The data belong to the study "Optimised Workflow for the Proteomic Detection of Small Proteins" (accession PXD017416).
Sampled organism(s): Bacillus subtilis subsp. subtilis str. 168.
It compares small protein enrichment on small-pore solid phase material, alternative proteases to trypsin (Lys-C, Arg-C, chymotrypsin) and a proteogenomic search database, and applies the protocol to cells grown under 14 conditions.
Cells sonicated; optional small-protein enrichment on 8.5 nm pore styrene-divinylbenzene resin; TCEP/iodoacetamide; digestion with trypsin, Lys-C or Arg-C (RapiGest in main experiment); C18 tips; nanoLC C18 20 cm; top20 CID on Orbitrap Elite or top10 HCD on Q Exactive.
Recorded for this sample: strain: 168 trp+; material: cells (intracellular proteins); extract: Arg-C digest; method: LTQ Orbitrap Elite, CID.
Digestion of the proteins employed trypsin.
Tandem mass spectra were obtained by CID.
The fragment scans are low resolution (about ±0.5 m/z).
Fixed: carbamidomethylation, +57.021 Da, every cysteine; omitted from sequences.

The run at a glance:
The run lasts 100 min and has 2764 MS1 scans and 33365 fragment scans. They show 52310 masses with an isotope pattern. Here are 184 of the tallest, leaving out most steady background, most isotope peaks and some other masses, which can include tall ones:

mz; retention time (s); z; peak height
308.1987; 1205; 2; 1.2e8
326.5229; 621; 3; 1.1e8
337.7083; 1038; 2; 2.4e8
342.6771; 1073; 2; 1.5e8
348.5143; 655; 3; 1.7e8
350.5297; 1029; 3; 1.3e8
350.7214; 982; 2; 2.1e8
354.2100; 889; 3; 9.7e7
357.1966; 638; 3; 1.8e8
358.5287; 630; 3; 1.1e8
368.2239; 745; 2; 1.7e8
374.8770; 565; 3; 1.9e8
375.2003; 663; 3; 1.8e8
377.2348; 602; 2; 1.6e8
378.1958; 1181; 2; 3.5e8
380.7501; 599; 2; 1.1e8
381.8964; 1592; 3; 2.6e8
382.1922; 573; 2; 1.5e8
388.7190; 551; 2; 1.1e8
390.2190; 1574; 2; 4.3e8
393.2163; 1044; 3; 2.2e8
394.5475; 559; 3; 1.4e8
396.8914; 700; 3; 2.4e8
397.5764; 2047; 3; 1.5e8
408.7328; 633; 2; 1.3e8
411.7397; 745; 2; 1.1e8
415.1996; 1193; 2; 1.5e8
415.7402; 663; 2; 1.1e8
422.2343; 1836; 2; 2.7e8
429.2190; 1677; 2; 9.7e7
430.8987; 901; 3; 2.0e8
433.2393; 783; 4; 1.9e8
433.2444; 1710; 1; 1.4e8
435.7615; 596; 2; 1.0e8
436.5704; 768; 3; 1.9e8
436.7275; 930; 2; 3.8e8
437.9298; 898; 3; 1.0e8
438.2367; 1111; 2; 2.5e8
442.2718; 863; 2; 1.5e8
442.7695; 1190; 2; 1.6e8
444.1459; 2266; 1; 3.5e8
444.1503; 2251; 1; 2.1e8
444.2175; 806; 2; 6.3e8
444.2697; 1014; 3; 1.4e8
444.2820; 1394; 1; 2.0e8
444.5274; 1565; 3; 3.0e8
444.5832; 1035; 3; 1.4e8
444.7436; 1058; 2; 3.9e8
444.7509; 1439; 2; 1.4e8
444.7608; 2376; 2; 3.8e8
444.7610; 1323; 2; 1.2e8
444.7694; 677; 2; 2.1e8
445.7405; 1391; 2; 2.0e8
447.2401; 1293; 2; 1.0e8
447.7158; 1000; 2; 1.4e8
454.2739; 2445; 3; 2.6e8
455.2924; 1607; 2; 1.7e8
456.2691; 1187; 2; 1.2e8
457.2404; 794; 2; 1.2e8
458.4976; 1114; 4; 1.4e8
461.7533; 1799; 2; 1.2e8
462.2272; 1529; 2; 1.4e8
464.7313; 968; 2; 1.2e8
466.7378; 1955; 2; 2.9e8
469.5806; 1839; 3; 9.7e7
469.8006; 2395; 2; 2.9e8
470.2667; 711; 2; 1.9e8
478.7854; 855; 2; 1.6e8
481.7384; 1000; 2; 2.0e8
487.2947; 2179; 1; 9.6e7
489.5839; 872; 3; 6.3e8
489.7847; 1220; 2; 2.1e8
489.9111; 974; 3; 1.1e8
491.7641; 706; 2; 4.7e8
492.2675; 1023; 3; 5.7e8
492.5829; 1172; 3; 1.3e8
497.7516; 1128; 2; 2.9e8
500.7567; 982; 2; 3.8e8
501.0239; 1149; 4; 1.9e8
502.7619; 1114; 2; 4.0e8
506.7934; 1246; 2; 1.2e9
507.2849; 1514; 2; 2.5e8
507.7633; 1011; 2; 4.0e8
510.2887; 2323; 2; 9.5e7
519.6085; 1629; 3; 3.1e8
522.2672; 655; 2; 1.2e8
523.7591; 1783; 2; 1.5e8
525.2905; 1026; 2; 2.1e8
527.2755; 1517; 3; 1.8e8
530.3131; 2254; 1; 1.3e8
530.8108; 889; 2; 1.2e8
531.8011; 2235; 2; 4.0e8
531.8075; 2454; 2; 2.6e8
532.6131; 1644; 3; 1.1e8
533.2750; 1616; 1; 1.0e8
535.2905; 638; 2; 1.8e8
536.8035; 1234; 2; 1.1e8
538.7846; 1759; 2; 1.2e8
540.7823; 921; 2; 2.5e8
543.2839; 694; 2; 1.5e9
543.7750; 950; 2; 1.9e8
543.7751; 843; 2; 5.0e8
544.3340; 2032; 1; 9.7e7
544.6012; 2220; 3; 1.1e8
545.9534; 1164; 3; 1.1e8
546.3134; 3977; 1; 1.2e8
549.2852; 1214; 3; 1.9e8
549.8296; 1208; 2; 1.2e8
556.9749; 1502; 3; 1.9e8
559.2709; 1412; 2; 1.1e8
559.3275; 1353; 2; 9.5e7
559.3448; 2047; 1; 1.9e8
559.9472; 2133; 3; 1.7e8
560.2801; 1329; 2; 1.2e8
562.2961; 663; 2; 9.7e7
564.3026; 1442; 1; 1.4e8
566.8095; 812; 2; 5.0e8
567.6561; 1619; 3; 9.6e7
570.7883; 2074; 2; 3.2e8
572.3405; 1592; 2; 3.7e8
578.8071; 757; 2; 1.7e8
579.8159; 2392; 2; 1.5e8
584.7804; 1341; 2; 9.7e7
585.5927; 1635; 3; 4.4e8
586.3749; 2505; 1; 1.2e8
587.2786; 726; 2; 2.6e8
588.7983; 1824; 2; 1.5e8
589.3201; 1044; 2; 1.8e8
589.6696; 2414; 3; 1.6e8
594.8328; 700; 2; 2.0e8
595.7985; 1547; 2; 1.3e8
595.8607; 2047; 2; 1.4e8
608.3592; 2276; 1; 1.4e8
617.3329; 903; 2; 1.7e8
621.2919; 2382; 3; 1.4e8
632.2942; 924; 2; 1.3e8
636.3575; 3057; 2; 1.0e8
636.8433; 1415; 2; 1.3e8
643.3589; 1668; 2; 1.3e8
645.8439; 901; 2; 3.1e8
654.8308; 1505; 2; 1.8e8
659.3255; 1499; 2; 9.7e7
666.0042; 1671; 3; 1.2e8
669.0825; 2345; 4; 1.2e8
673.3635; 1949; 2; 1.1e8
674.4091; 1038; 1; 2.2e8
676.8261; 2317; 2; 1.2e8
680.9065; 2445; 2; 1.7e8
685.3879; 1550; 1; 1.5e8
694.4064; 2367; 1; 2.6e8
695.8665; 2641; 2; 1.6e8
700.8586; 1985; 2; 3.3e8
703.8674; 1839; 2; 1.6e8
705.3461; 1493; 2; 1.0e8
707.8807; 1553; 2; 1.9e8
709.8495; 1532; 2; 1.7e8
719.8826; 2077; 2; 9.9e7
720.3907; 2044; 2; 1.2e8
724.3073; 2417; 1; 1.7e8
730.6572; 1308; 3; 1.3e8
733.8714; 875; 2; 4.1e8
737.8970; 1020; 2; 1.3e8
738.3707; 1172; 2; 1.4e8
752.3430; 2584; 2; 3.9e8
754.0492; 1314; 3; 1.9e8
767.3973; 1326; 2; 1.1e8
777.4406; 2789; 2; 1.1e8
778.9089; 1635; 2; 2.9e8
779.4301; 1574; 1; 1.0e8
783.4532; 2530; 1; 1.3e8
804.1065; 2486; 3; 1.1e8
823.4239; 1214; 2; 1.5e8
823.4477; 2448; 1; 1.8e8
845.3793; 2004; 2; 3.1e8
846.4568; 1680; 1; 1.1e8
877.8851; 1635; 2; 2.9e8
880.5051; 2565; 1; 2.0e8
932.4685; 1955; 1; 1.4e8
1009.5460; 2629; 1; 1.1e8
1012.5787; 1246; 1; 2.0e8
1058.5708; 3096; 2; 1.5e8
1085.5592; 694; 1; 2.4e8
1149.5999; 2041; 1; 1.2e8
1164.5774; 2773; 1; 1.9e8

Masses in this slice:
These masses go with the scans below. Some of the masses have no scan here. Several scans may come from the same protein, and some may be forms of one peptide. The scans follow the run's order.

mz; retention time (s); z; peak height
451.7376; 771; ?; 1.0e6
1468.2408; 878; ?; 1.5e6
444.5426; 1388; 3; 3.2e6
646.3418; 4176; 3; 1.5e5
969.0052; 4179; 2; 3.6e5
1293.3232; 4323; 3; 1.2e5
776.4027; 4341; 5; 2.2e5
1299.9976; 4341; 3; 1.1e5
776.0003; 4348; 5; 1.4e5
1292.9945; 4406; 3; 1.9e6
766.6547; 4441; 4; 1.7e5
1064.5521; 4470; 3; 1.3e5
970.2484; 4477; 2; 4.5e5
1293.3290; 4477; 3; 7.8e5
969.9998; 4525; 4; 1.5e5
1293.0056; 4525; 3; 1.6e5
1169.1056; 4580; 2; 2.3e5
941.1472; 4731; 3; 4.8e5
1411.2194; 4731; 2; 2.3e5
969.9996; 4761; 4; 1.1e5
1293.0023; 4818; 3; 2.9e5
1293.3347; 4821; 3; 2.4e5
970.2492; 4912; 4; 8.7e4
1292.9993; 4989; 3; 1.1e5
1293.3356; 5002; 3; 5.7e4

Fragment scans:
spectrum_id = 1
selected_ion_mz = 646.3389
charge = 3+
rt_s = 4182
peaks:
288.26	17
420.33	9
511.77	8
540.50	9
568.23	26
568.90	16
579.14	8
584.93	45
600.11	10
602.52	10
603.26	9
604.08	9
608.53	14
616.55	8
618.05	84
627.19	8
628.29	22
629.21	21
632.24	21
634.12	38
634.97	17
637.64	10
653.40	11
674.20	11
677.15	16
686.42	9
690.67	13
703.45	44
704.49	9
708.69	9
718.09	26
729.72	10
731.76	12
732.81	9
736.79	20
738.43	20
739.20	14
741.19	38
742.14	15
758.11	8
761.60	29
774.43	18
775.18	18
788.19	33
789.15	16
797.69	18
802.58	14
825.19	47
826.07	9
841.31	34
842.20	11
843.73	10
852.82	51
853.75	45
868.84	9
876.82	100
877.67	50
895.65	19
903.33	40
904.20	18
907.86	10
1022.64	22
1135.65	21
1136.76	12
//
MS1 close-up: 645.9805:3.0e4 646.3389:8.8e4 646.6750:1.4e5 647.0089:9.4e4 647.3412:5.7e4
Likeliest peptide: VPTPNVSLVDLVAELNQE (0.90)
Source protein: Glyceraldehyde-3-phosphate dehydrogenase 1 (gapA, P09124)
Peak identities: 511.77 (b10²⁺); 608.53 (b6); 618.05 (b12²⁺); 632.24 (y5); 653.40 (b13²⁺); 703.45 (y6); 704.49 (y6+i); 718.09 (b14²⁺); 774.43 (b15²⁺); 802.58 (y7); 895.65 (b17²⁺); 1022.64 (b10); 1135.65 (b11); 1136.76 (b11+i)

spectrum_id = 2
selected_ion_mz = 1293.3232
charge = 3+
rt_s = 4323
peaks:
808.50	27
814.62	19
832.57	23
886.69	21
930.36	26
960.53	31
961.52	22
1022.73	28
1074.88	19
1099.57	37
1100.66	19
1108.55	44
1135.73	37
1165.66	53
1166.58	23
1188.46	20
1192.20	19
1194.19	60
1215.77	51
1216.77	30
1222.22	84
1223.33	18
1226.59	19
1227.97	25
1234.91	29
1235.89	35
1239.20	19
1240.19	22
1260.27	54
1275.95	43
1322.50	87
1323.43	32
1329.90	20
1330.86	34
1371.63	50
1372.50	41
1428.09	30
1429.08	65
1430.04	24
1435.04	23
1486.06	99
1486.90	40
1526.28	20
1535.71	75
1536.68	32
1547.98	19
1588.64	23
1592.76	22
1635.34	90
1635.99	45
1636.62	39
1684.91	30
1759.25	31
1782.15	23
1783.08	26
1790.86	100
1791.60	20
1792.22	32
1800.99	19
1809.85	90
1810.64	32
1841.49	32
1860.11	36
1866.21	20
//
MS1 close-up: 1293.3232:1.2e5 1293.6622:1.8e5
Likeliest peptide: VPTPNVSLVDLVAELNQEVTAEEVN[Deamidated]AALKEAAEGDLK at M+1 (0.45) or VPTPNVSLVDLVAELN[Deamidated]QEVTAEEVN[Deamidated]AALKEAAEGDLK (0.25) or VPTPNVSLVDLVAELN[Deamidated]Q[Deamidated]EVTAEEVNAALKEAAEGDLK (0.05) or VPTPNVSLVDLVAELNQ[Deamidated]EVTAEEVN[Deamidated]AALKEAAEGDLK (0.05) or anything else (0.20)
Source protein: Glyceraldehyde-3-phosphate dehydrogenase 1 (gapA, P09124)
Peak identities for the first candidate: 808.50 (b8); 832.57 (y8); 960.53 (y9); 961.52 (y9+i); 1022.73 (b10); 1108.55 (y21²⁺); 1135.73 (b11); 1165.66 (y22²⁺); 1194.19 (y34³⁺); 1215.77 (y12); 1222.22 (y23²⁺); 1227.97 (y35³⁺); 1234.91 (b12); 1260.27 (y36³⁺); 1322.50 (y25²⁺); 1330.86 (y13); 1371.63 (y26²⁺); 1435.04 (b14); 1486.06 (y28²⁺); 1535.71 (y29²⁺); 1547.98 (b15); 1635.34 (y31²⁺); 1684.91 (y32²⁺); 1790.86 (y34²⁺); 1809.85 (b35²⁺); 1860.11 (y18); 1866.21 (b36²⁺)

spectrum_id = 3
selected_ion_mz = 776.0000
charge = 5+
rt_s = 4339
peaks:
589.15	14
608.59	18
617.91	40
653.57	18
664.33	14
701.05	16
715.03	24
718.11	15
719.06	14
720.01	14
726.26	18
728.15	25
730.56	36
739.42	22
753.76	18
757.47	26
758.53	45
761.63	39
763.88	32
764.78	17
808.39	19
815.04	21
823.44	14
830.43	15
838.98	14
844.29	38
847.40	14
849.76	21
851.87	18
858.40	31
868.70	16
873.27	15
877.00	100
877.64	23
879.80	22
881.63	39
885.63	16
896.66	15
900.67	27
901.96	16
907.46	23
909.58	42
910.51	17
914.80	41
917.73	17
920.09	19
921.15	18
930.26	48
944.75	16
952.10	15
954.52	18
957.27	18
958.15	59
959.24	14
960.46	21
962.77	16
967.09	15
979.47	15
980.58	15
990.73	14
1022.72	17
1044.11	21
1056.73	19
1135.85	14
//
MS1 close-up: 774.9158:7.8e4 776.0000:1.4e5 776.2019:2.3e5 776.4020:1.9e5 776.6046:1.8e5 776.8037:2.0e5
Likeliest peptide: VPTPNVSLVDLVAELNQEVTAEEVNAALKEAAEGDLK (0.90)
Source protein: Glyceraldehyde-3-phosphate dehydrogenase 1 (gapA, P09124)
Peak identities: 808.39 (b8); 881.63 (y25³⁺); 907.46 (b9); 914.80 (y26³⁺); 930.26 (y18²⁺); 960.46 (y9); 979.47 (y19²⁺); 1044.11 (y20²⁺)

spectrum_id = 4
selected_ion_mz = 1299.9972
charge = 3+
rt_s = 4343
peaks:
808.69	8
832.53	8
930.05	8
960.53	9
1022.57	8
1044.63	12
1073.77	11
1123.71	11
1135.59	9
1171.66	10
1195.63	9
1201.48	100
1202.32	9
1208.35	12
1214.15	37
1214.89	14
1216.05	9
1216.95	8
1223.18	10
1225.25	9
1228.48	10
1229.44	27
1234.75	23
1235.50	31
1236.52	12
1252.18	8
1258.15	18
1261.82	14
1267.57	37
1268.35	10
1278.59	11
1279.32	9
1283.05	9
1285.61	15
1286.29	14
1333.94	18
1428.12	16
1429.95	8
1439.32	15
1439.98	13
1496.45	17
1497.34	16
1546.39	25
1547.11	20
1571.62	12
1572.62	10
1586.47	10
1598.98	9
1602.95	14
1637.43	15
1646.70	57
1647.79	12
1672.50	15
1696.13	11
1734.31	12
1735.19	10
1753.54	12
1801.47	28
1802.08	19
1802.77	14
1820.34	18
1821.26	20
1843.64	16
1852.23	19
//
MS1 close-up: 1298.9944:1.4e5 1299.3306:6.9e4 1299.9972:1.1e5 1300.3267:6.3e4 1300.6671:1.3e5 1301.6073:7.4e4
Likeliest peptide: VPTPNVSLVDLVAELNQEVTAEEVNAALKEAAEGDLK + a sodium ion in place of a proton (+21.982 Da) (site open) (0.40) or anything else (0.60)
Source protein: Glyceraldehyde-3-phosphate dehydrogenase 1 (gapA, P09124), if the peptide is right
Peak identities: 832.53 (y8); 930.05 (y18²⁺); 960.53 (y9); 1022.57 (b10); 1073.77 (y10); 1135.59 (b11); 1234.75 (b12); 1235.50 (b23²⁺); 1496.45 (y28²⁺); 1753.54 (b34-H2O²⁺)

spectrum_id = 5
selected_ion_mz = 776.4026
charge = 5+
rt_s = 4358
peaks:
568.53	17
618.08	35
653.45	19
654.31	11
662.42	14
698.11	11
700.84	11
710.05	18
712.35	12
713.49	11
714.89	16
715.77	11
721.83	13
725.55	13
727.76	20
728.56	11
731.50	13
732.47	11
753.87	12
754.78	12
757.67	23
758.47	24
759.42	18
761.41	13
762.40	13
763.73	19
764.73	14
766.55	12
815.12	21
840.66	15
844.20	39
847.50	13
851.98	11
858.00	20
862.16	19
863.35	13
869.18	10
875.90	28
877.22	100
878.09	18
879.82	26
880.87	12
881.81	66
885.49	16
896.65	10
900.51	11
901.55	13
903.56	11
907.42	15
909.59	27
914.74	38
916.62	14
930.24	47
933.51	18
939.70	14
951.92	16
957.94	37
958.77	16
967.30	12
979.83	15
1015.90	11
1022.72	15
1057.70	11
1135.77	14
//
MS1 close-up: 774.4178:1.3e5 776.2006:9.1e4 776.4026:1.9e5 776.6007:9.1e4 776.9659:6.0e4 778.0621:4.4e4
Likeliest peptide: VPTPNVSLVDLVAELNQEVTAEEVNAALKEAAEGDLK at M+2 (0.35) or VPTPNVSLVDLVAELNQEVTAEEVN[Deamidated]AALKEAAEGDLK at M+1 (0.20) or VPTPNVSLVDLVAELN[Deamidated]QEVTAEEVNAALKEAAEGDLK at M+1 (0.15) or anything else (0.30)
Deamidation and a 13C precursor both add about 1 Da.
Source protein: Glyceraldehyde-3-phosphate dehydrogenase 1 (gapA, P09124), if the peptide is right
Peak identities for the first candidate: 618.08 (b12²⁺); 844.20 (y16²⁺); 881.81 (y25³⁺); 907.42 (b9); 914.74 (y26³⁺); 930.24 (y18²⁺); 979.83 (y19²⁺); 1135.77 (b11)

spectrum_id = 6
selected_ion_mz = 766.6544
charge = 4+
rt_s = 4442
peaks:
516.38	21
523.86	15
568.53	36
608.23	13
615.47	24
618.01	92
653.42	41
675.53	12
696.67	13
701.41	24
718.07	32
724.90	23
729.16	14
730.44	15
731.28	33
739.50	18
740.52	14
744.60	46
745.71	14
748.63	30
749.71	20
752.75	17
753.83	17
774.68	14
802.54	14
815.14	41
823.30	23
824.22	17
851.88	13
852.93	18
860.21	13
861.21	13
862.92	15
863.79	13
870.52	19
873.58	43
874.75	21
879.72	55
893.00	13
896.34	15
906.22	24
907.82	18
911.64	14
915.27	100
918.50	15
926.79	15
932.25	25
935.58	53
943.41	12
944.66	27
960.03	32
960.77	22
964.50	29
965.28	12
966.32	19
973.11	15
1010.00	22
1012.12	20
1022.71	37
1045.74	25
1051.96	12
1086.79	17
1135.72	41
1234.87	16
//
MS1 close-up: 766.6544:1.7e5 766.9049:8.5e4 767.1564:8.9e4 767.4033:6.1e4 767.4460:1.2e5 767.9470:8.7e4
Likeliest peptide: VPTPNVSLVDLVAELNQEVTAEEVNAALK at M+1 (0.55) or VPTPNVSLVDLVAELN[Deamidated]QEVTAEEVNAALK (0.20) or VPTPNVSLVDLVAELNQ[Deamidated]EVTAEEVNAALK (0.10)
Source protein: Glyceraldehyde-3-phosphate dehydrogenase 1 (gapA, P09124)
Peak identities for the first candidate: 516.38 (y5); 615.47 (y6); 718.07 (b14²⁺); 744.60 (y7); 745.71 (y7+i); 774.68 (b15²⁺); 815.14 (y15²⁺); 873.58 (y8); 874.75 (y8+i); 879.72 (y16²⁺); 915.27 (y17²⁺); 944.66 (y9); 960.03 (b18²⁺); 1022.71 (b10); 1045.74 (y10); 1135.72 (b11); 1234.87 (b12)

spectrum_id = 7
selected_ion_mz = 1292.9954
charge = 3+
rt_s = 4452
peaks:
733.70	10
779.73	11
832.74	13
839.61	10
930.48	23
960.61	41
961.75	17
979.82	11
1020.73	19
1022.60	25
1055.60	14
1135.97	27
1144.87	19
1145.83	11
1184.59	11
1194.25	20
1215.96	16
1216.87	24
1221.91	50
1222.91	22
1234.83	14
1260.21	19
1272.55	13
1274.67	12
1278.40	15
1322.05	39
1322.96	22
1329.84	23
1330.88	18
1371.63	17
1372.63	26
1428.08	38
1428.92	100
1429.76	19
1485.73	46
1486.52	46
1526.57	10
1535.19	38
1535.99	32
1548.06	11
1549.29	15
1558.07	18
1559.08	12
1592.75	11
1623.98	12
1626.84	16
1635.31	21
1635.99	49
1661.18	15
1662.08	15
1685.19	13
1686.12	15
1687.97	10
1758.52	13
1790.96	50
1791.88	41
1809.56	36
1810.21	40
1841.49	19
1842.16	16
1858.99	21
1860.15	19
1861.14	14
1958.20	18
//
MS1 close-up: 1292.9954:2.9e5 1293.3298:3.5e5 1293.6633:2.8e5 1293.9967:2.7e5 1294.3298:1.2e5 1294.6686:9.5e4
Likeliest peptide: VPTPNVSLVDLVAELNQEVTAEEVN[Deamidated]AALKEAAEGDLK (0.70) or VPTPNVSLVDLVAELNQ[Deamidated]EVTAEEVNAALKEAAEGDLK (0.10) or VPTPNVSLVDLVAELN[Deamidated]QEVTAEEVNAALKEAAEGDLK (0.05) or anything else (0.15)
The peaks do not settle the modification site.
Source protein: Glyceraldehyde-3-phosphate dehydrogenase 1 (gapA, P09124)
Peak identities for the first candidate: 832.74 (y8); 930.48 (y18²⁺); 960.61 (y9); 961.75 (y9+i); 1022.60 (b10); 1144.87 (y11); 1145.83 (y11+i); 1194.25 (y34³⁺); 1215.96 (b23-H2O²⁺ or y12); 1216.87 (b12-H2O); 1221.91 (y23²⁺ or y35-H2O³⁺); 1234.83 (b12); 1260.21 (y36³⁺); 1322.05 (y25²⁺); 1371.63 (y26²⁺); 1428.08 (y27²⁺); 1485.73 (y28²⁺); 1526.57 (y29-H2O²⁺); 1535.19 (y29²⁺); 1548.06 (b15); 1635.31 (y31²⁺); 1685.19 (y32²⁺); 1687.97 (y16); 1809.56 (b35²⁺)

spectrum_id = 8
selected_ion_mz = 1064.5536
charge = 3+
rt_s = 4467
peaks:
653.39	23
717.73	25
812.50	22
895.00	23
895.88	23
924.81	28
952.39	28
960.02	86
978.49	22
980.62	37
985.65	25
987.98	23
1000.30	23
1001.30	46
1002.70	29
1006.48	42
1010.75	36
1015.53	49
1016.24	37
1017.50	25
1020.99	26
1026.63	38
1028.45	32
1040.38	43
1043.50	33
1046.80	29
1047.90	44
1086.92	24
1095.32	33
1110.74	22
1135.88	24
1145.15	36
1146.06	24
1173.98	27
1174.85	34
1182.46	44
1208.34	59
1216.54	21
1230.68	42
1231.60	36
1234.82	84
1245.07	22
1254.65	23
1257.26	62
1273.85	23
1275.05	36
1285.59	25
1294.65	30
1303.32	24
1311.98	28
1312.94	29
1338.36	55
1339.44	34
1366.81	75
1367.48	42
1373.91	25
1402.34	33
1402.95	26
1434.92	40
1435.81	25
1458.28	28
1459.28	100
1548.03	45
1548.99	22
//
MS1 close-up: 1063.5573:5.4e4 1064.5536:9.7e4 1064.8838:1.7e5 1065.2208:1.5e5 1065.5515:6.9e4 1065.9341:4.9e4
Likeliest peptide: VPTPNVSLVDLVAELNQEVTAEEVNAALKE (0.90)
Source protein: Glyceraldehyde-3-phosphate dehydrogenase 1 (gapA, P09124)
Peak identities: 960.02 (b18²⁺); 985.65 (y9-NH3); 1002.70 (y9); 1086.92 (b21-H2O²⁺); 1135.88 (b11); 1174.85 (y11); 1234.82 (b12); 1273.85 (y12); 1366.81 (b26²⁺); 1402.34 (b27²⁺); 1402.95 (y13); 1434.92 (b14); 1435.81 (b14+i); 1548.03 (b15); 1548.99 (b15+i)

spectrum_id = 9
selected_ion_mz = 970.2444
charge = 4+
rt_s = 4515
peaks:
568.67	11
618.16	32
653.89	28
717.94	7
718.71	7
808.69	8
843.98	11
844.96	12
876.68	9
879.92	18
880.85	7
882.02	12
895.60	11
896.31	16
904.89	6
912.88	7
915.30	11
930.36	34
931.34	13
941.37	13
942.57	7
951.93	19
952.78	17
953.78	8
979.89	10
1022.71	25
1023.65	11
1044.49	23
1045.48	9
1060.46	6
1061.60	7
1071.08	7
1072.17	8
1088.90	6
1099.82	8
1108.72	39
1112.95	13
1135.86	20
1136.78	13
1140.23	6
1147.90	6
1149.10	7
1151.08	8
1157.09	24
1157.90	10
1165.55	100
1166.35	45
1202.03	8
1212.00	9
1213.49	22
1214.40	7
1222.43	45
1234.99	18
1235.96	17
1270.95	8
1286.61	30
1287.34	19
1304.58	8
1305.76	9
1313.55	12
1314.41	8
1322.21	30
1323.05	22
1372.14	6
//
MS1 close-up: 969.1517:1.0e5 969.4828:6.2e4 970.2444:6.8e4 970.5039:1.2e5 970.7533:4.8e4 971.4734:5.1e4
Likeliest peptide: VPTPNVSLVDLVAELNQEVTAEEVN[Deamidated]AALKEAAEGDLK at M+1 (0.45) or VPTPN[Deamidated]VSLVDLVAELNQEVTAEEVN[Deamidated]AALKEAAEGDLK (0.15) or VPTPNVSLVDLVAELN[Deamidated]QEVTAEEVN[Deamidated]AALKEAAEGDLK (0.10) or VPTPNVSLVDLVAELNQ[Deamidated]EVTAEEVN[Deamidated]AALKEAAEGDLK (0.05) or anything else (0.25)
Source protein: Glyceraldehyde-3-phosphate dehydrogenase 1 (gapA, P09124), if the peptide is right
Peak identities for the first candidate: 618.16 (b12²⁺); 808.69 (b8); 930.36 (y18²⁺); 1022.71 (b10); 1023.65 (b10+i); 1060.46 (b20²⁺); 1099.82 (y21-H2O²⁺); 1108.72 (y21²⁺); 1135.86 (b11); 1136.78 (b11+i); 1165.55 (y22²⁺); 1222.43 (y23²⁺); 1234.99 (b12); 1235.96 (b12+i); 1305.76 (b13); 1322.21 (y25²⁺); 1372.14 (y26²⁺)

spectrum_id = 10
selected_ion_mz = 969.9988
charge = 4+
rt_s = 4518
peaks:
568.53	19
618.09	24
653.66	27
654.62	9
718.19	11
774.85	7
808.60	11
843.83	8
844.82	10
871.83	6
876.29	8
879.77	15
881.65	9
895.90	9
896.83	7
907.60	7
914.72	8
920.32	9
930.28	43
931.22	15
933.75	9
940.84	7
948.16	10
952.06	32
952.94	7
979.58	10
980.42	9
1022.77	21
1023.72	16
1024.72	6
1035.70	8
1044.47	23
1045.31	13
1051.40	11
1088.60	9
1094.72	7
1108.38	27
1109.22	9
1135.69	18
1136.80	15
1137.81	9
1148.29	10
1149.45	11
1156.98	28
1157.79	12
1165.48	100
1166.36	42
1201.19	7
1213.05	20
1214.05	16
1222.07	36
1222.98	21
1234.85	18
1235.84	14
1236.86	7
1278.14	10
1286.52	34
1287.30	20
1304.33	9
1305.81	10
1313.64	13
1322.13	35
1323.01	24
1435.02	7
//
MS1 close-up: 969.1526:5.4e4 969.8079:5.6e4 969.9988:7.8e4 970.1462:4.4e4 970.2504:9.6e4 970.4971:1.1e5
Likeliest peptide: VPTPNVSLVDLVAELNQ[Deamidated]EVTAEEVNAALKEAAEGDLK (0.35) or VPTPNVSLVDLVAELN[Deamidated]QEVTAEEVNAALKEAAEGDLK (0.25) or VPTPNVSLVDLVAELNQEVTAEEVN[Deamidated]AALKEAAEGDLK (0.20) or anything else (0.20)
The peaks do not settle the modification site.
Source protein: Glyceraldehyde-3-phosphate dehydrogenase 1 (gapA, P09124), if the peptide is right
Peak identities for the first candidate: 653.66 (y19³⁺ or b13²⁺); 808.60 (b8); 879.77 (y17²⁺ or a9); 907.60 (b9); 930.28 (y18²⁺); 979.58 (y19²⁺); 1022.77 (b10); 1023.72 (b10+i); 1044.47 (y20²⁺); 1135.69 (b11); 1136.80 (b11+i); 1165.48 (y22²⁺); 1222.07 (y23²⁺); 1234.85 (b12); 1235.84 (b12+i); 1286.52 (y24²⁺); 1305.81 (b13); 1322.13 (y25²⁺); 1435.02 (b14)

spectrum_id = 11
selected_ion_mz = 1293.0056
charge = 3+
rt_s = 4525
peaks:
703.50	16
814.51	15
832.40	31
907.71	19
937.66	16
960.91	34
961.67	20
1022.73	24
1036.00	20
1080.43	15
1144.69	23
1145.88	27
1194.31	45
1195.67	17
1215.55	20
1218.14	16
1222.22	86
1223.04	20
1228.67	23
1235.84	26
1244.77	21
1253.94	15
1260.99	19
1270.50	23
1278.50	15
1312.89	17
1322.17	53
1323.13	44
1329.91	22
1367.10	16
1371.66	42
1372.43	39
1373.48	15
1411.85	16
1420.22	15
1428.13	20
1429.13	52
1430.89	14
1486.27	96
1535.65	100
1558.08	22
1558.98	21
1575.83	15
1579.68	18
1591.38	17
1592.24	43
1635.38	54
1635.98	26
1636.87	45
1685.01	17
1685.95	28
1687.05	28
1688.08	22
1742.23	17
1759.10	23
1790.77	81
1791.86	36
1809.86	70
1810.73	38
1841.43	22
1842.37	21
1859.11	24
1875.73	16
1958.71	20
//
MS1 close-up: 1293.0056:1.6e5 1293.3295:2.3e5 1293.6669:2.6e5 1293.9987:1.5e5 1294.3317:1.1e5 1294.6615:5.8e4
Likeliest peptide: VPTPNVSLVDLVAELNQ[Deamidated]EVTAEEVNAALKEAAEGDLK (0.40) or VPTPNVSLVDLVAELN[Deamidated]QEVTAEEVNAALKEAAEGDLK (0.30) or VPTPNVSLVDLVAELNQEVTAEEVN[Deamidated]AALKEAAEGDLK (0.20)
The peaks do not settle the modification site.
Source protein: Glyceraldehyde-3-phosphate dehydrogenase 1 (gapA, P09124)
Peak identities for the first candidate: 703.50 (y7); 814.51 (y8-H2O); 832.40 (y8); 907.71 (b9); 960.91 (b18²⁺); 1022.73 (b10); 1144.69 (y11); 1194.31 (y34³⁺); 1222.22 (y23²⁺); 1312.89 (y13-NH3); 1322.17 (y25²⁺); 1329.91 (y13); 1371.66 (y26²⁺); 1411.85 (y14-NH3); 1535.65 (y29²⁺); 1558.08 (y15); 1558.98 (y15+i); 1592.24 (y30²⁺); 1635.38 (y31²⁺); 1685.01 (y32²⁺); 1742.23 (y33²⁺); 1790.77 (y34²⁺); 1809.86 (b35²⁺); 1841.43 (y35²⁺); 1859.11 (y18)

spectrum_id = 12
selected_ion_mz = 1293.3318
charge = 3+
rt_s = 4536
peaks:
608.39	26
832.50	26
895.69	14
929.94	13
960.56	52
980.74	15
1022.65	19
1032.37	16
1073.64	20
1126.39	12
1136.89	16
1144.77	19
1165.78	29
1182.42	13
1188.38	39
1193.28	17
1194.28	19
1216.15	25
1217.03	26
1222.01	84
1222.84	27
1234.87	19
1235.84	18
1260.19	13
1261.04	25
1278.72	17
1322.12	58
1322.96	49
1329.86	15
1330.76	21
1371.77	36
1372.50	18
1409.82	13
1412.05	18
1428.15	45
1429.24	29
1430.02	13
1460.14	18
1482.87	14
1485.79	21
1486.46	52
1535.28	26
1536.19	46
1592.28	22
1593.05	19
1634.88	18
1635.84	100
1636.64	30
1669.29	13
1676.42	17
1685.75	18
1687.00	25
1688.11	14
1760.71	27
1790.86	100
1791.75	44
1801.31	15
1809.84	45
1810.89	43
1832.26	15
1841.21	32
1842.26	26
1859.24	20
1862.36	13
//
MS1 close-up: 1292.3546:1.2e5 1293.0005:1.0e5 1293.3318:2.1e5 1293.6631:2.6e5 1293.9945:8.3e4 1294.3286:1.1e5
Likeliest peptide: VPTPNVSLVDLVAELN[Deamidated]QEVTAEEVNAALKEAAEGDLK at M+1 (0.20) or VPTPNVSLVDLVAELNQ[Deamidated]EVTAEEVNAALKEAAEGDLK at M+1 (0.05) or VPTPN[Deamidated]VSLVDLVAELNQ[Deamidated]EVTAEEVNAALKEAAEGDLK (0.05) or VPTPN[Deamidated]VSLVDLVAELN[Deamidated]QEVTAEEVNAALKEAAEGDLK (0.05) or anything else (0.65)
Source protein: Glyceraldehyde-3-phosphate dehydrogenase 1 (gapA, P09124), if the peptide is right
Peak identities for the first candidate: 608.39 (b6); 832.50 (y8); 929.94 (y18²⁺); 960.56 (y9); 1022.65 (b10); 1073.64 (y10); 1144.77 (y11); 1165.78 (y22²⁺); 1194.28 (y34³⁺); 1216.15 (b23-H2O²⁺); 1222.01 (y23²⁺); 1234.87 (b12); 1235.84 (b12+i); 1260.19 (y36³⁺); 1322.12 (y25²⁺); 1329.86 (y13); 1371.77 (y26²⁺); 1428.15 (y27²⁺); 1485.79 (y28²⁺); 1535.28 (y29²⁺); 1592.28 (y30²⁺); 1687.00 (y16); 1688.11 (y16+i); 1790.86 (y34²⁺ or b17); 1809.84 (b35²⁺); 1841.21 (y35²⁺)

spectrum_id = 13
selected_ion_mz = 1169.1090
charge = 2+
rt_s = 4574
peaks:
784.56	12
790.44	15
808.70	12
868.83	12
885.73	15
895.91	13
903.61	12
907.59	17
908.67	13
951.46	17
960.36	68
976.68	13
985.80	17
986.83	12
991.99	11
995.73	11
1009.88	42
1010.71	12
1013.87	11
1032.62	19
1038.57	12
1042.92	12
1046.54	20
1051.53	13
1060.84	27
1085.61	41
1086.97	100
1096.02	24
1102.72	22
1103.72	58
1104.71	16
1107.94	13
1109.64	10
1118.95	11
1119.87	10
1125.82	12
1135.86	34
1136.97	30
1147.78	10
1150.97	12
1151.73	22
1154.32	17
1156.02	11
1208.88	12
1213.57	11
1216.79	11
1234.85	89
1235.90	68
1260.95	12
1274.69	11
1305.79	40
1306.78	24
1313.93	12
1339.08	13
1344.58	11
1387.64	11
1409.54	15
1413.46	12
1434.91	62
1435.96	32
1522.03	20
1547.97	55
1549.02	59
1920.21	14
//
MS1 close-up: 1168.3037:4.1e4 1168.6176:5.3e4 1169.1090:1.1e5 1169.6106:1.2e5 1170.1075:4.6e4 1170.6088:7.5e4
Relative to scan 1, the neutral mass is about 400.21 Da heavier. Recurring here: scan 1's b11. Shifted by that mass: scan 1's y5 to 1032.62 (y9 here), y6 to 1103.72 (y10 here).
Likeliest peptide: VPTPNVSLVDLVAELNQEVTAE (0.90)
Source protein: Glyceraldehyde-3-phosphate dehydrogenase 1 (gapA, P09124)
Peak identities: 790.44 (y7); 808.70 (b8); 903.61 (y8); 907.59 (b9); 1032.62 (y9); 1085.61 (y10-H2O); 1103.72 (y10); 1104.71 (y10+i); 1135.86 (b11); 1136.97 (b11+i); 1216.79 (b12-H2O); 1234.85 (b12); 1235.90 (b12+i); 1305.79 (b13); 1306.78 (b13+i); 1434.91 (b14); 1435.96 (b14+i); 1547.97 (b15); 1549.02 (b15+i)

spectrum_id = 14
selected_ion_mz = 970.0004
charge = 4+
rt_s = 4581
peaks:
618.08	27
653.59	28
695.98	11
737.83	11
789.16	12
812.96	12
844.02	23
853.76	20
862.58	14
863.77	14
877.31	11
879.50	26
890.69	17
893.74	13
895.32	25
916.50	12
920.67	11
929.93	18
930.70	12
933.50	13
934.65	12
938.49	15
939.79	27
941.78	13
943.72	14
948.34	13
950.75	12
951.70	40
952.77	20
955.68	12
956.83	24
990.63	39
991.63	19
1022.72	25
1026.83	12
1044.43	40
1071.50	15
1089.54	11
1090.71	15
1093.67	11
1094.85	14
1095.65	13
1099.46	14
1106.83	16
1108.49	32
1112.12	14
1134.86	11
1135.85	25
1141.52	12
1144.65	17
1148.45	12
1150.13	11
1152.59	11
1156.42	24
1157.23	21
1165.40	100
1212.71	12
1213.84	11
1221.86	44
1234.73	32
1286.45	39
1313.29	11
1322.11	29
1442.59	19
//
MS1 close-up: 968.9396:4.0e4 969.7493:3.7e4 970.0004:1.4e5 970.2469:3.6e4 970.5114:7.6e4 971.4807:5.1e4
Likeliest peptide: VPTPNVSLVDLVAELNQ[Deamidated]EVTAEEVNAALKEAAEGDLK (0.30) or VPTPNVSLVDLVAELNQEVTAEEVN[Deamidated]AALKEAAEGDLK (0.20) or VPTPNVSLVDLVAELNQEVTAEEVNAALKEAAEGDLK at M+1 (0.15) or VPTPNVSLVDLVAELN[Deamidated]QEVTAEEVNAALKEAAEGDLK (0.10) or anything else (0.25)
Source protein: Glyceraldehyde-3-phosphate dehydrogenase 1 (gapA, P09124), if the peptide is right
Peak identities for the first candidate: 951.70 (b18-H2O²⁺); 1022.72 (b10); 1044.43 (y20²⁺); 1108.49 (y21²⁺); 1135.85 (b11); 1144.65 (y11); 1165.40 (y22²⁺); 1221.86 (y23²⁺ or y35-H2O³⁺); 1234.73 (b12); 1286.45 (y24²⁺)

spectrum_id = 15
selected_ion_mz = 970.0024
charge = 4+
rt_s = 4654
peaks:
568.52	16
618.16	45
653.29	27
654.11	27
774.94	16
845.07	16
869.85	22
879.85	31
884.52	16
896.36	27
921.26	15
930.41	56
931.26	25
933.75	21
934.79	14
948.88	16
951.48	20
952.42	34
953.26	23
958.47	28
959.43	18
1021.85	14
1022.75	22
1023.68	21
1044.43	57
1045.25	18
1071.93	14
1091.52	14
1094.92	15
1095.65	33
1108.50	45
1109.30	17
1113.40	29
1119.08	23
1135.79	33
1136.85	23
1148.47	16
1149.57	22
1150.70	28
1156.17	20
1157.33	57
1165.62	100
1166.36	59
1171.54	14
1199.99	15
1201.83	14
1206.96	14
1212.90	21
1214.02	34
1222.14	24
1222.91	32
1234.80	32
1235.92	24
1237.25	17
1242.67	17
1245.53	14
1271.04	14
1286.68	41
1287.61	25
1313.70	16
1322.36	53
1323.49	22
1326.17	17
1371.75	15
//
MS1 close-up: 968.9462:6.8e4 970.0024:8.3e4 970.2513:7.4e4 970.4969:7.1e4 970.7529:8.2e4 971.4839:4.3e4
Likeliest peptide: VPTPNVSLVDLVAELNQEVTAEEVN[Deamidated]AALKEAAEGDLK (0.65) or anything else (0.35)
Source protein: Glyceraldehyde-3-phosphate dehydrogenase 1 (gapA, P09124), if the peptide is right
Peak identities: 879.85 (y17²⁺); 930.41 (y18²⁺); 1022.75 (b10); 1044.43 (y20²⁺); 1095.65 (b21²⁺); 1108.50 (y21²⁺); 1135.79 (b11); 1136.85 (b11+i); 1165.62 (y22²⁺); 1222.14 (y23²⁺); 1234.80 (b12); 1235.92 (b12+i); 1286.68 (y24²⁺); 1322.36 (y25²⁺); 1371.75 (y26²⁺)

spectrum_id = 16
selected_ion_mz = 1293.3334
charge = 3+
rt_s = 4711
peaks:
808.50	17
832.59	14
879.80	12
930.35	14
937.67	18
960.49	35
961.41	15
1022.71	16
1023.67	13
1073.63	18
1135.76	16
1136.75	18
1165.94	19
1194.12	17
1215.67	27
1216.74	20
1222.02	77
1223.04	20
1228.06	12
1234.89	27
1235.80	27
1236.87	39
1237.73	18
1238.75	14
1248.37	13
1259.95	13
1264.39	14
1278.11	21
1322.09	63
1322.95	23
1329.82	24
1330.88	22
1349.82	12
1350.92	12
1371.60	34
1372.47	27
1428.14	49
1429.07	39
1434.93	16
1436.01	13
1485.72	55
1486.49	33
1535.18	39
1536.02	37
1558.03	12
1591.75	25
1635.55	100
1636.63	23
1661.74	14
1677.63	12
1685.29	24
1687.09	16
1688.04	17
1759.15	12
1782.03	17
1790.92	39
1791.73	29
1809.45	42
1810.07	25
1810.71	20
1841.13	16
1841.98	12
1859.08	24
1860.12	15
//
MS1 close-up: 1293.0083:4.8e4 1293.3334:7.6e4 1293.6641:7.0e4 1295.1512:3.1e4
Likeliest peptide: VPTPNVSLVDLVAELNQEVTAEEVN[Deamidated]AALKEAAEGDLK at M+1 (0.80) or VPTPNVSLVDLVAELNQ[Deamidated]EVTAEEVNAALKEAAEGDLK at M+1 (0.10)
Source protein: Glyceraldehyde-3-phosphate dehydrogenase 1 (gapA, P09124)
Peak identities for the first candidate: 808.50 (b8); 832.59 (y8); 930.35 (y18²⁺); 960.49 (y9); 961.41 (y9+i); 1022.71 (b10); 1023.67 (b10+i); 1073.63 (y10); 1135.76 (b11); 1165.94 (y22²⁺); 1194.12 (y34³⁺); 1215.67 (y12); 1222.02 (y23²⁺); 1234.89 (b12); 1322.09 (y25²⁺); 1371.60 (y26²⁺); 1428.14 (y27²⁺); 1434.93 (b14); 1436.01 (b14+i); 1485.72 (y28²⁺); 1535.18 (y29²⁺); 1591.75 (y30²⁺); 1635.55 (y31²⁺); 1661.74 (b16); 1685.29 (y32²⁺); 1809.45 (b35²⁺); 1841.13 (y35²⁺)

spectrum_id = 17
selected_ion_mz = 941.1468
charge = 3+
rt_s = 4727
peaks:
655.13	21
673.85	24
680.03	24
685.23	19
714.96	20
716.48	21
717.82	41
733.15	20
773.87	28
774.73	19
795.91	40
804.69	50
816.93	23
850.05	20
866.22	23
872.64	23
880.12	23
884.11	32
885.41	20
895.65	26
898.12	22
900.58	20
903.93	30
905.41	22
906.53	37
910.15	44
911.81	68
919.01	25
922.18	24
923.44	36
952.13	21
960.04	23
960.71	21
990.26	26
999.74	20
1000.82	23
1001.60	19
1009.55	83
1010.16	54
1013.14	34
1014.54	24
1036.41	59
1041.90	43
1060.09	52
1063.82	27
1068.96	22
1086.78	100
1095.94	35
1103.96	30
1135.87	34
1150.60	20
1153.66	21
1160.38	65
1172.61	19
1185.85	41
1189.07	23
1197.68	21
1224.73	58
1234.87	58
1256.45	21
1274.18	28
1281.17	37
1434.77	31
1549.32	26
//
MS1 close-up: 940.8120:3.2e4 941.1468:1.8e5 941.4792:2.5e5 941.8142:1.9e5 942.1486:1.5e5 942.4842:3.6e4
Compared with scan 8, the neutral mass is about 370.22 Da lighter. The peaks in common include that scan's b11, b12, b14 and b18²⁺. Moved by the same mass: that scan's y11 to 804.69 (y8 here).
Likeliest peptide: VPTPNVSLVDLVAELNQEVTAEEVNAA (0.90)
Source protein: Glyceraldehyde-3-phosphate dehydrogenase 1 (gapA, P09124)
Peak identities: 717.82 (b14²⁺); 804.69 (y8); 895.65 (b17²⁺); 960.04 (b18²⁺); 1000.82 (b19-H2O²⁺); 1009.55 (b19²⁺); 1060.09 (b20²⁺); 1086.78 (b21-H2O²⁺); 1095.94 (b21²⁺); 1135.87 (b11); 1160.38 (b22²⁺); 1224.73 (b23²⁺); 1234.87 (b12); 1434.77 (b14)

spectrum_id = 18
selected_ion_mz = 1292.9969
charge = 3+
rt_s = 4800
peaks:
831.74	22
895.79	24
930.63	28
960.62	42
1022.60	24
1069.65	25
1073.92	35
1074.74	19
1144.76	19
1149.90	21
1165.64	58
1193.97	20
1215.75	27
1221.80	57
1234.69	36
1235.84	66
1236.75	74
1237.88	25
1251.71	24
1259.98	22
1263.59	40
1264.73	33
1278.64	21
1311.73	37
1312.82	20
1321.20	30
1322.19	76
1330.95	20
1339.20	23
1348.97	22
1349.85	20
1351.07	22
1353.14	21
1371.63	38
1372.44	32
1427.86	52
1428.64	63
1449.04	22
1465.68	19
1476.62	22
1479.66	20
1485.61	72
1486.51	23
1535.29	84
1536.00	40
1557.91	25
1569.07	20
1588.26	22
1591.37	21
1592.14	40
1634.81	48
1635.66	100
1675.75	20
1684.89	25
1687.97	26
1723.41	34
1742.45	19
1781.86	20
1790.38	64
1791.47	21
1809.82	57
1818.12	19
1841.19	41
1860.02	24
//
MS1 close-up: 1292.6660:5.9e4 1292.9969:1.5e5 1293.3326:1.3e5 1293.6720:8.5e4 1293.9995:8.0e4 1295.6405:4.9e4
Likeliest peptide: VPTPNVSLVDLVAELNQEVTAEEVN[Deamidated]AALKEAAEGDLK (0.35) or VPTPNVSLVDLVAELNQ[Deamidated]EVTAEEVNAALKEAAEGDLK (0.30) or VPTPNVSLVDLVAELN[Deamidated]QEVTAEEVNAALKEAAEGDLK (0.25)
The peaks do not settle the modification site.
Source protein: Glyceraldehyde-3-phosphate dehydrogenase 1 (gapA, P09124)
Peak identities for the first candidate: 930.63 (y18²⁺); 960.62 (y9); 1022.60 (b10); 1073.92 (y10); 1074.74 (y10+i); 1144.76 (y11); 1165.64 (y22²⁺); 1215.75 (y12); 1322.19 (y25²⁺); 1330.95 (y13); 1371.63 (y26²⁺); 1428.64 (y27²⁺); 1535.29 (y29²⁺); 1588.26 (b30²⁺); 1592.14 (y30²⁺); 1635.66 (y31²⁺); 1684.89 (y32²⁺); 1687.97 (y16); 1723.41 (b33²⁺); 1790.38 (y34²⁺ or b17); 1809.82 (b35²⁺); 1841.19 (y35²⁺); 1860.02 (y18)

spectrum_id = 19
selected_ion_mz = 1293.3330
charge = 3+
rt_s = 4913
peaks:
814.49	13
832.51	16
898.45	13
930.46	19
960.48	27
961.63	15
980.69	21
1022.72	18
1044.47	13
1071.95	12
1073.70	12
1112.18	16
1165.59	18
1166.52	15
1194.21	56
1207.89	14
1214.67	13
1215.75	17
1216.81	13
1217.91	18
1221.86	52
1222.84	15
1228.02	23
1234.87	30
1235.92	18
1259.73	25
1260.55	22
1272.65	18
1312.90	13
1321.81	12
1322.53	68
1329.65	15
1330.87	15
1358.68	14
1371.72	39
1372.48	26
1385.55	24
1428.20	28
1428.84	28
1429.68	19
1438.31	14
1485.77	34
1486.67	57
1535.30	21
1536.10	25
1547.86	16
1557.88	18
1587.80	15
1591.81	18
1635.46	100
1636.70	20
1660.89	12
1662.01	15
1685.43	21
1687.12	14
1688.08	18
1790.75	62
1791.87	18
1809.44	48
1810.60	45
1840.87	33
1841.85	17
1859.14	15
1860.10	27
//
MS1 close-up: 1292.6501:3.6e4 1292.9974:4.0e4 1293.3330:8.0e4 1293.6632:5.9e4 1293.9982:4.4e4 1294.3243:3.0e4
Likeliest peptide: VPTPNVSLVDLVAELNQEVTAEEVN[Deamidated]AALKEAAEGDLK at M+1 (0.90)
Source protein: Glyceraldehyde-3-phosphate dehydrogenase 1 (gapA, P09124)
Peak identities: 814.49 (y8-H2O); 832.51 (y8); 930.46 (y18²⁺); 960.48 (y9 or b18²⁺); 1022.72 (b10); 1073.70 (y10); 1165.59 (y22²⁺); 1194.21 (y34³⁺); 1215.75 (y12); 1228.02 (y35³⁺); 1234.87 (b12); 1235.92 (b12+i); 1312.90 (y13-H2O); 1322.53 (y25²⁺); 1330.87 (y13); 1371.72 (y26²⁺); 1485.77 (y28²⁺); 1535.30 (y29²⁺); 1547.86 (b15); 1587.80 (b30²⁺); 1591.81 (y30²⁺); 1635.46 (y31²⁺); 1662.01 (b16); 1688.08 (y16); 1790.75 (y34²⁺); 1809.44 (b35²⁺); 1840.87 (y35²⁺); 1860.10 (y18)

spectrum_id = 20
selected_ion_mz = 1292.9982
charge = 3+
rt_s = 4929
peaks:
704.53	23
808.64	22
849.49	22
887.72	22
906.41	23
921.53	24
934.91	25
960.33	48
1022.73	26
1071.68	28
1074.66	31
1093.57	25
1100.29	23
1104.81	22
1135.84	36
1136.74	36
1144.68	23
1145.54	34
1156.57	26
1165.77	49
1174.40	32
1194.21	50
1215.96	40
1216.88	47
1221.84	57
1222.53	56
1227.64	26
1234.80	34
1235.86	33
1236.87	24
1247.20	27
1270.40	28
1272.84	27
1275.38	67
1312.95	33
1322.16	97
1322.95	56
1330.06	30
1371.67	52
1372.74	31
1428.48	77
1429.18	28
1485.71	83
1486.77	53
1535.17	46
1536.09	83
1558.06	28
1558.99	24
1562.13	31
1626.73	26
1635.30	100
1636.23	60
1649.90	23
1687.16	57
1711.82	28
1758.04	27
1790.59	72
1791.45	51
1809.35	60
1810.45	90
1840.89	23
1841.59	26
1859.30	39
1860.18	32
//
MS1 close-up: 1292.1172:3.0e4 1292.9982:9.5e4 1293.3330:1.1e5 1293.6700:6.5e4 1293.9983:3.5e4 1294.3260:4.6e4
Likeliest peptide: VPTPNVSLVDLVAELNQEVTAEEVN[Deamidated]AALKEAAEGDLK (0.40) or VPTPNVSLVDLVAELNQ[Deamidated]EVTAEEVNAALKEAAEGDLK (0.20) or VPTPNVSLVDLVAELN[Deamidated]QEVTAEEVNAALKEAAEGDLK (0.15) or anything else (0.25)
The peaks do not settle the modification site.
Source protein: Glyceraldehyde-3-phosphate dehydrogenase 1 (gapA, P09124), if the peptide is right
Peak identities for the first candidate: 808.64 (b8); 921.53 (y18-H2O²⁺); 960.33 (y9 or b18²⁺); 1022.73 (b10); 1144.68 (y11); 1156.57 (y22-H2O²⁺); 1165.77 (y22²⁺); 1194.21 (y34³⁺); 1222.53 (y23²⁺); 1227.64 (y35³⁺); 1234.80 (b12); 1235.86 (b12+i); 1322.16 (y25²⁺); 1371.67 (y26²⁺); 1428.48 (y27²⁺); 1485.71 (y28²⁺); 1535.17 (y29²⁺); 1635.30 (y31²⁺); 1649.90 (b32-H2O²⁺); 1790.59 (y34²⁺); 1809.35 (b35²⁺); 1840.89 (y35²⁺)

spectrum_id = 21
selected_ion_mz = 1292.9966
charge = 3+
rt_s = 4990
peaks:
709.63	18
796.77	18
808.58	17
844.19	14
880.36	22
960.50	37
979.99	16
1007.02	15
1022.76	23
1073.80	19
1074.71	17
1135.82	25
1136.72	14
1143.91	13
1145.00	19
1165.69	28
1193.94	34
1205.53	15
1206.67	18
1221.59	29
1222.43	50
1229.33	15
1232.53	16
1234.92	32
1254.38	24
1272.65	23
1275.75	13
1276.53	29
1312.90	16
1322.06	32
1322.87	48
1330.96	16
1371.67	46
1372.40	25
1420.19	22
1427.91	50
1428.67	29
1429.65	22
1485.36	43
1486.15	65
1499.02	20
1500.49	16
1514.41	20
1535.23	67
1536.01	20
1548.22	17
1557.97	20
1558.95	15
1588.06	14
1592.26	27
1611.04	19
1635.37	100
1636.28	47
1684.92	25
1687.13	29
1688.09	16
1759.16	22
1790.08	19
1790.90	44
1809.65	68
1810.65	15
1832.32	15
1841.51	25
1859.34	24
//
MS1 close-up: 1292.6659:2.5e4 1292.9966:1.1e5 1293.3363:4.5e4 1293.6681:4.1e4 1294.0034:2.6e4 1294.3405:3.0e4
Compared with scan 17, this peptide measures about 1055.55 Da heavier. The peaks in common include that scan's b11 and b12. Moved by the same mass, divided by the ion's charge: that scan's b20²⁺ to 1588.06 (b30²⁺ here).
Likeliest peptide: VPTPNVSLVDLVAELNQEVTAEEVN[Deamidated]AALKEAAEGDLK (0.70) or VPTPNVSLVDLVAELNQ[Deamidated]EVTAEEVNAALKEAAEGDLK (0.10) or VPTPNVSLVDLVAELN[Deamidated]QEVTAEEVNAALKEAAEGDLK (0.10)
The peaks do not settle the modification site.
Source protein: Glyceraldehyde-3-phosphate dehydrogenase 1 (gapA, P09124)
Peak identities for the first candidate: 808.58 (b8); 880.36 (y17²⁺); 960.50 (y9 or b18²⁺); 979.99 (y19²⁺); 1022.76 (b10); 1073.80 (y10); 1135.82 (b11); 1136.72 (b11+i); 1145.00 (y11); 1165.69 (y22²⁺); 1222.43 (y23²⁺); 1234.92 (b12); 1312.90 (y13-H2O); 1322.06 (y25²⁺); 1330.96 (y13); 1371.67 (y26²⁺); 1486.15 (y28²⁺); 1514.41 (b29-H2O²⁺); 1535.23 (y29²⁺); 1588.06 (b30²⁺); 1592.26 (y30²⁺); 1635.37 (y31²⁺); 1684.92 (y32²⁺); 1759.16 (y17); 1790.08 (b17); 1790.90 (y34²⁺); 1809.65 (b35²⁺)

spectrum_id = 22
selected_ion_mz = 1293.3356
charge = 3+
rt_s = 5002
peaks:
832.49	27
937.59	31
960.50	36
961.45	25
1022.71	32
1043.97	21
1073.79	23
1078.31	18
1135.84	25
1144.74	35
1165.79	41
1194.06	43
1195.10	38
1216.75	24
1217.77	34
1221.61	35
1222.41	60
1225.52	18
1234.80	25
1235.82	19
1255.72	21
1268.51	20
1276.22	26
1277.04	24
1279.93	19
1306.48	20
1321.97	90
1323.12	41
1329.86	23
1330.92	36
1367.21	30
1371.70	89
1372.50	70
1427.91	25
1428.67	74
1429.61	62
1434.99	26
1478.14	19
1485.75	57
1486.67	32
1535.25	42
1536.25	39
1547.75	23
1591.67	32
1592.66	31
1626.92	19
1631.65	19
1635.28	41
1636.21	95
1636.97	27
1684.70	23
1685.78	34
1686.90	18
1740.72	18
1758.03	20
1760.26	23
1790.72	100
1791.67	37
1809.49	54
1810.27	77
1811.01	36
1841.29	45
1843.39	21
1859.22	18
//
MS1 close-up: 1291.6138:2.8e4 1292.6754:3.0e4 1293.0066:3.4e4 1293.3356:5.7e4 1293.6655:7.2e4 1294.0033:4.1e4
Likeliest peptide: VPTPNVSLVDLVAELN[Deamidated]QEVTAEEVNAALKEAAEGDLK at M+1 (0.65) or VPTPNVSLVDLVAELNQ[Deamidated]EVTAEEVNAALKEAAEGDLK at M+1 (0.25)
Source protein: Glyceraldehyde-3-phosphate dehydrogenase 1 (gapA, P09124)
Peak identities for the first candidate: 832.49 (y8); 960.50 (y9); 961.45 (y9+i); 1022.71 (b10); 1043.97 (y20²⁺); 1073.79 (y10); 1135.84 (b11); 1144.74 (y11); 1165.79 (y22²⁺); 1194.06 (y34³⁺); 1222.41 (y23²⁺); 1225.52 (b23²⁺); 1234.80 (b12); 1235.82 (b12+i); 1321.97 (y25²⁺); 1329.86 (y13); 1367.21 (b26²⁺); 1371.70 (y26²⁺); 1428.67 (y14); 1429.61 (y14+i); 1434.99 (b14); 1485.75 (y28²⁺); 1535.25 (y29²⁺); 1547.75 (b15); 1591.67 (y30²⁺); 1635.28 (y31²⁺); 1684.70 (y32²⁺); 1758.03 (y17); 1790.72 (y34²⁺ or b17); 1809.49 (b35²⁺); 1841.29 (y35²⁺)

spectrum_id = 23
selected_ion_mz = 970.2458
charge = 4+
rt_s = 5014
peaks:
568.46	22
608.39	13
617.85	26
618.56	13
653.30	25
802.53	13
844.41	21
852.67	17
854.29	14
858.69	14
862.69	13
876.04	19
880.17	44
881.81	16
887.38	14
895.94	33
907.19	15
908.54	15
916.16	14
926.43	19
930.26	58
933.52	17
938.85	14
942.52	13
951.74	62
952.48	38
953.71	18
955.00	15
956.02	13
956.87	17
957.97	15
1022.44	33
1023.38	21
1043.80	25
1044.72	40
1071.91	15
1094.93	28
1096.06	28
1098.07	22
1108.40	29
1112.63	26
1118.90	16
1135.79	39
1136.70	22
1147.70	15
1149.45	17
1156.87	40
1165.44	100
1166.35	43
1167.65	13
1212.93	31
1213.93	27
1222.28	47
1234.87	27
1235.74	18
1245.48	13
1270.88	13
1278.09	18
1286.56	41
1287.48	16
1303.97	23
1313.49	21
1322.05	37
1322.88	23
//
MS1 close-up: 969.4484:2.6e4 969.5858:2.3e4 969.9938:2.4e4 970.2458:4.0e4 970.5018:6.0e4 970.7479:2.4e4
Likeliest peptide: VPTPN[Deamidated]VSLVDLVAELNQEVTAEEVN[Deamidated]AALKEAAEGDLK (0.45) or VPTPNVSLVDLVAELNQEVTAEEVN[Deamidated]AALKEAAEGDLK at M+1 (0.25) or anything else (0.30)
Source protein: Glyceraldehyde-3-phosphate dehydrogenase 1 (gapA, P09124), if the peptide is right
Peak identities for the first candidate: 880.17 (y17²⁺); 908.54 (b9); 930.26 (y18²⁺); 942.52 (y9-H2O); 951.74 (b18-H2O²⁺); 1044.72 (y20²⁺); 1165.44 (y22²⁺); 1222.28 (y23²⁺); 1286.56 (y24²⁺); 1322.05 (y25²⁺)

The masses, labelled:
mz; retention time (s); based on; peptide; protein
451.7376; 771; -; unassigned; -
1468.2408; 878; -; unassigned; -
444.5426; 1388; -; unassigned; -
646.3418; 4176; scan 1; VPTPNVSLVDLVAELNQE; gapA
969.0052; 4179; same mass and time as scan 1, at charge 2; VPTPNVSLVDLVAELNQE; gapA
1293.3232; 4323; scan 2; VPTPNVSLVDLVAELNQEVTAEEVN[Deamidated]AALKEAAEGDLK at M+1 (modification uncertain); gapA
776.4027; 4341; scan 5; VPTPNVSLVDLVAELNQEVTAEEVNAALKEAAEGDLK at M+2 (only a guess); gapA, if the peptide is right
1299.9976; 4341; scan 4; VPTPNVSLVDLVAELNQEVTAEEVNAALKEAAEGDLK + a sodium ion in place of a proton (+21.982 Da) (site open) (only a guess); gapA, if the peptide is right
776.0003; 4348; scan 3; VPTPNVSLVDLVAELNQEVTAEEVNAALKEAAEGDLK; gapA
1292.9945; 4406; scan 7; VPTPNVSLVDLVAELNQEVTAEEVN[Deamidated]AALKEAAEGDLK (site uncertain); gapA
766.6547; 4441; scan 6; VPTPNVSLVDLVAELNQEVTAEEVNAALK at M+1 (modification uncertain); gapA
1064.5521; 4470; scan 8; VPTPNVSLVDLVAELNQEVTAEEVNAALKE; gapA
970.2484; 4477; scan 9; VPTPNVSLVDLVAELNQEVTAEEVN[Deamidated]AALKEAAEGDLK at M+1 (only a guess); gapA, if the peptide is right
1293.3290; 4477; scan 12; VPTPNVSLVDLVAELN[Deamidated]QEVTAEEVNAALKEAAEGDLK at M+1 (only a guess); gapA, if the peptide is right
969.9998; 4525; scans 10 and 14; VPTPNVSLVDLVAELNQ[Deamidated]EVTAEEVNAALKEAAEGDLK (only a guess); gapA, if the peptide is right
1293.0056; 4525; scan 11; VPTPNVSLVDLVAELNQ[Deamidated]EVTAEEVNAALKEAAEGDLK (site uncertain); gapA
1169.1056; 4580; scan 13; VPTPNVSLVDLVAELNQEVTAE; gapA
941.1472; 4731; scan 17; VPTPNVSLVDLVAELNQEVTAEEVNAA; gapA
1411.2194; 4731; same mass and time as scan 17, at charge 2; VPTPNVSLVDLVAELNQEVTAEEVNAA; gapA
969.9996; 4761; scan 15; VPTPNVSLVDLVAELNQEVTAEEVN[Deamidated]AALKEAAEGDLK (uncertain); gapA, if the peptide is right
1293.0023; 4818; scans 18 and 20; VPTPNVSLVDLVAELNQEVTAEEVN[Deamidated]AALKEAAEGDLK (only a guess); gapA, if the peptide is right
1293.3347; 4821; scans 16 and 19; VPTPNVSLVDLVAELNQEVTAEEVN[Deamidated]AALKEAAEGDLK at M+1; gapA
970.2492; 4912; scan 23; VPTPN[Deamidated]VSLVDLVAELNQEVTAEEVN[Deamidated]AALKEAAEGDLK (only a guess); gapA, if the peptide is right
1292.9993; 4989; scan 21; VPTPNVSLVDLVAELNQEVTAEEVN[Deamidated]AALKEAAEGDLK (site uncertain); gapA
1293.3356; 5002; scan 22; VPTPNVSLVDLVAELN[Deamidated]QEVTAEEVNAALKEAAEGDLK at M+1 (uncertain); gapA

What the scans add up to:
- Scans 1, 2, 3, 6, 7, 8, 11, 13, 16, 17, 18, 19, 21 and 22: 6 peptides of Glyceraldehyde-3-phosphate dehydrogenase 1 (gapA, P09124). These scans cover residues 234-270 of its 335 residues. Scans 4, 5, 9, 10, 12, 14, 15, 20 and 23 may belong here too.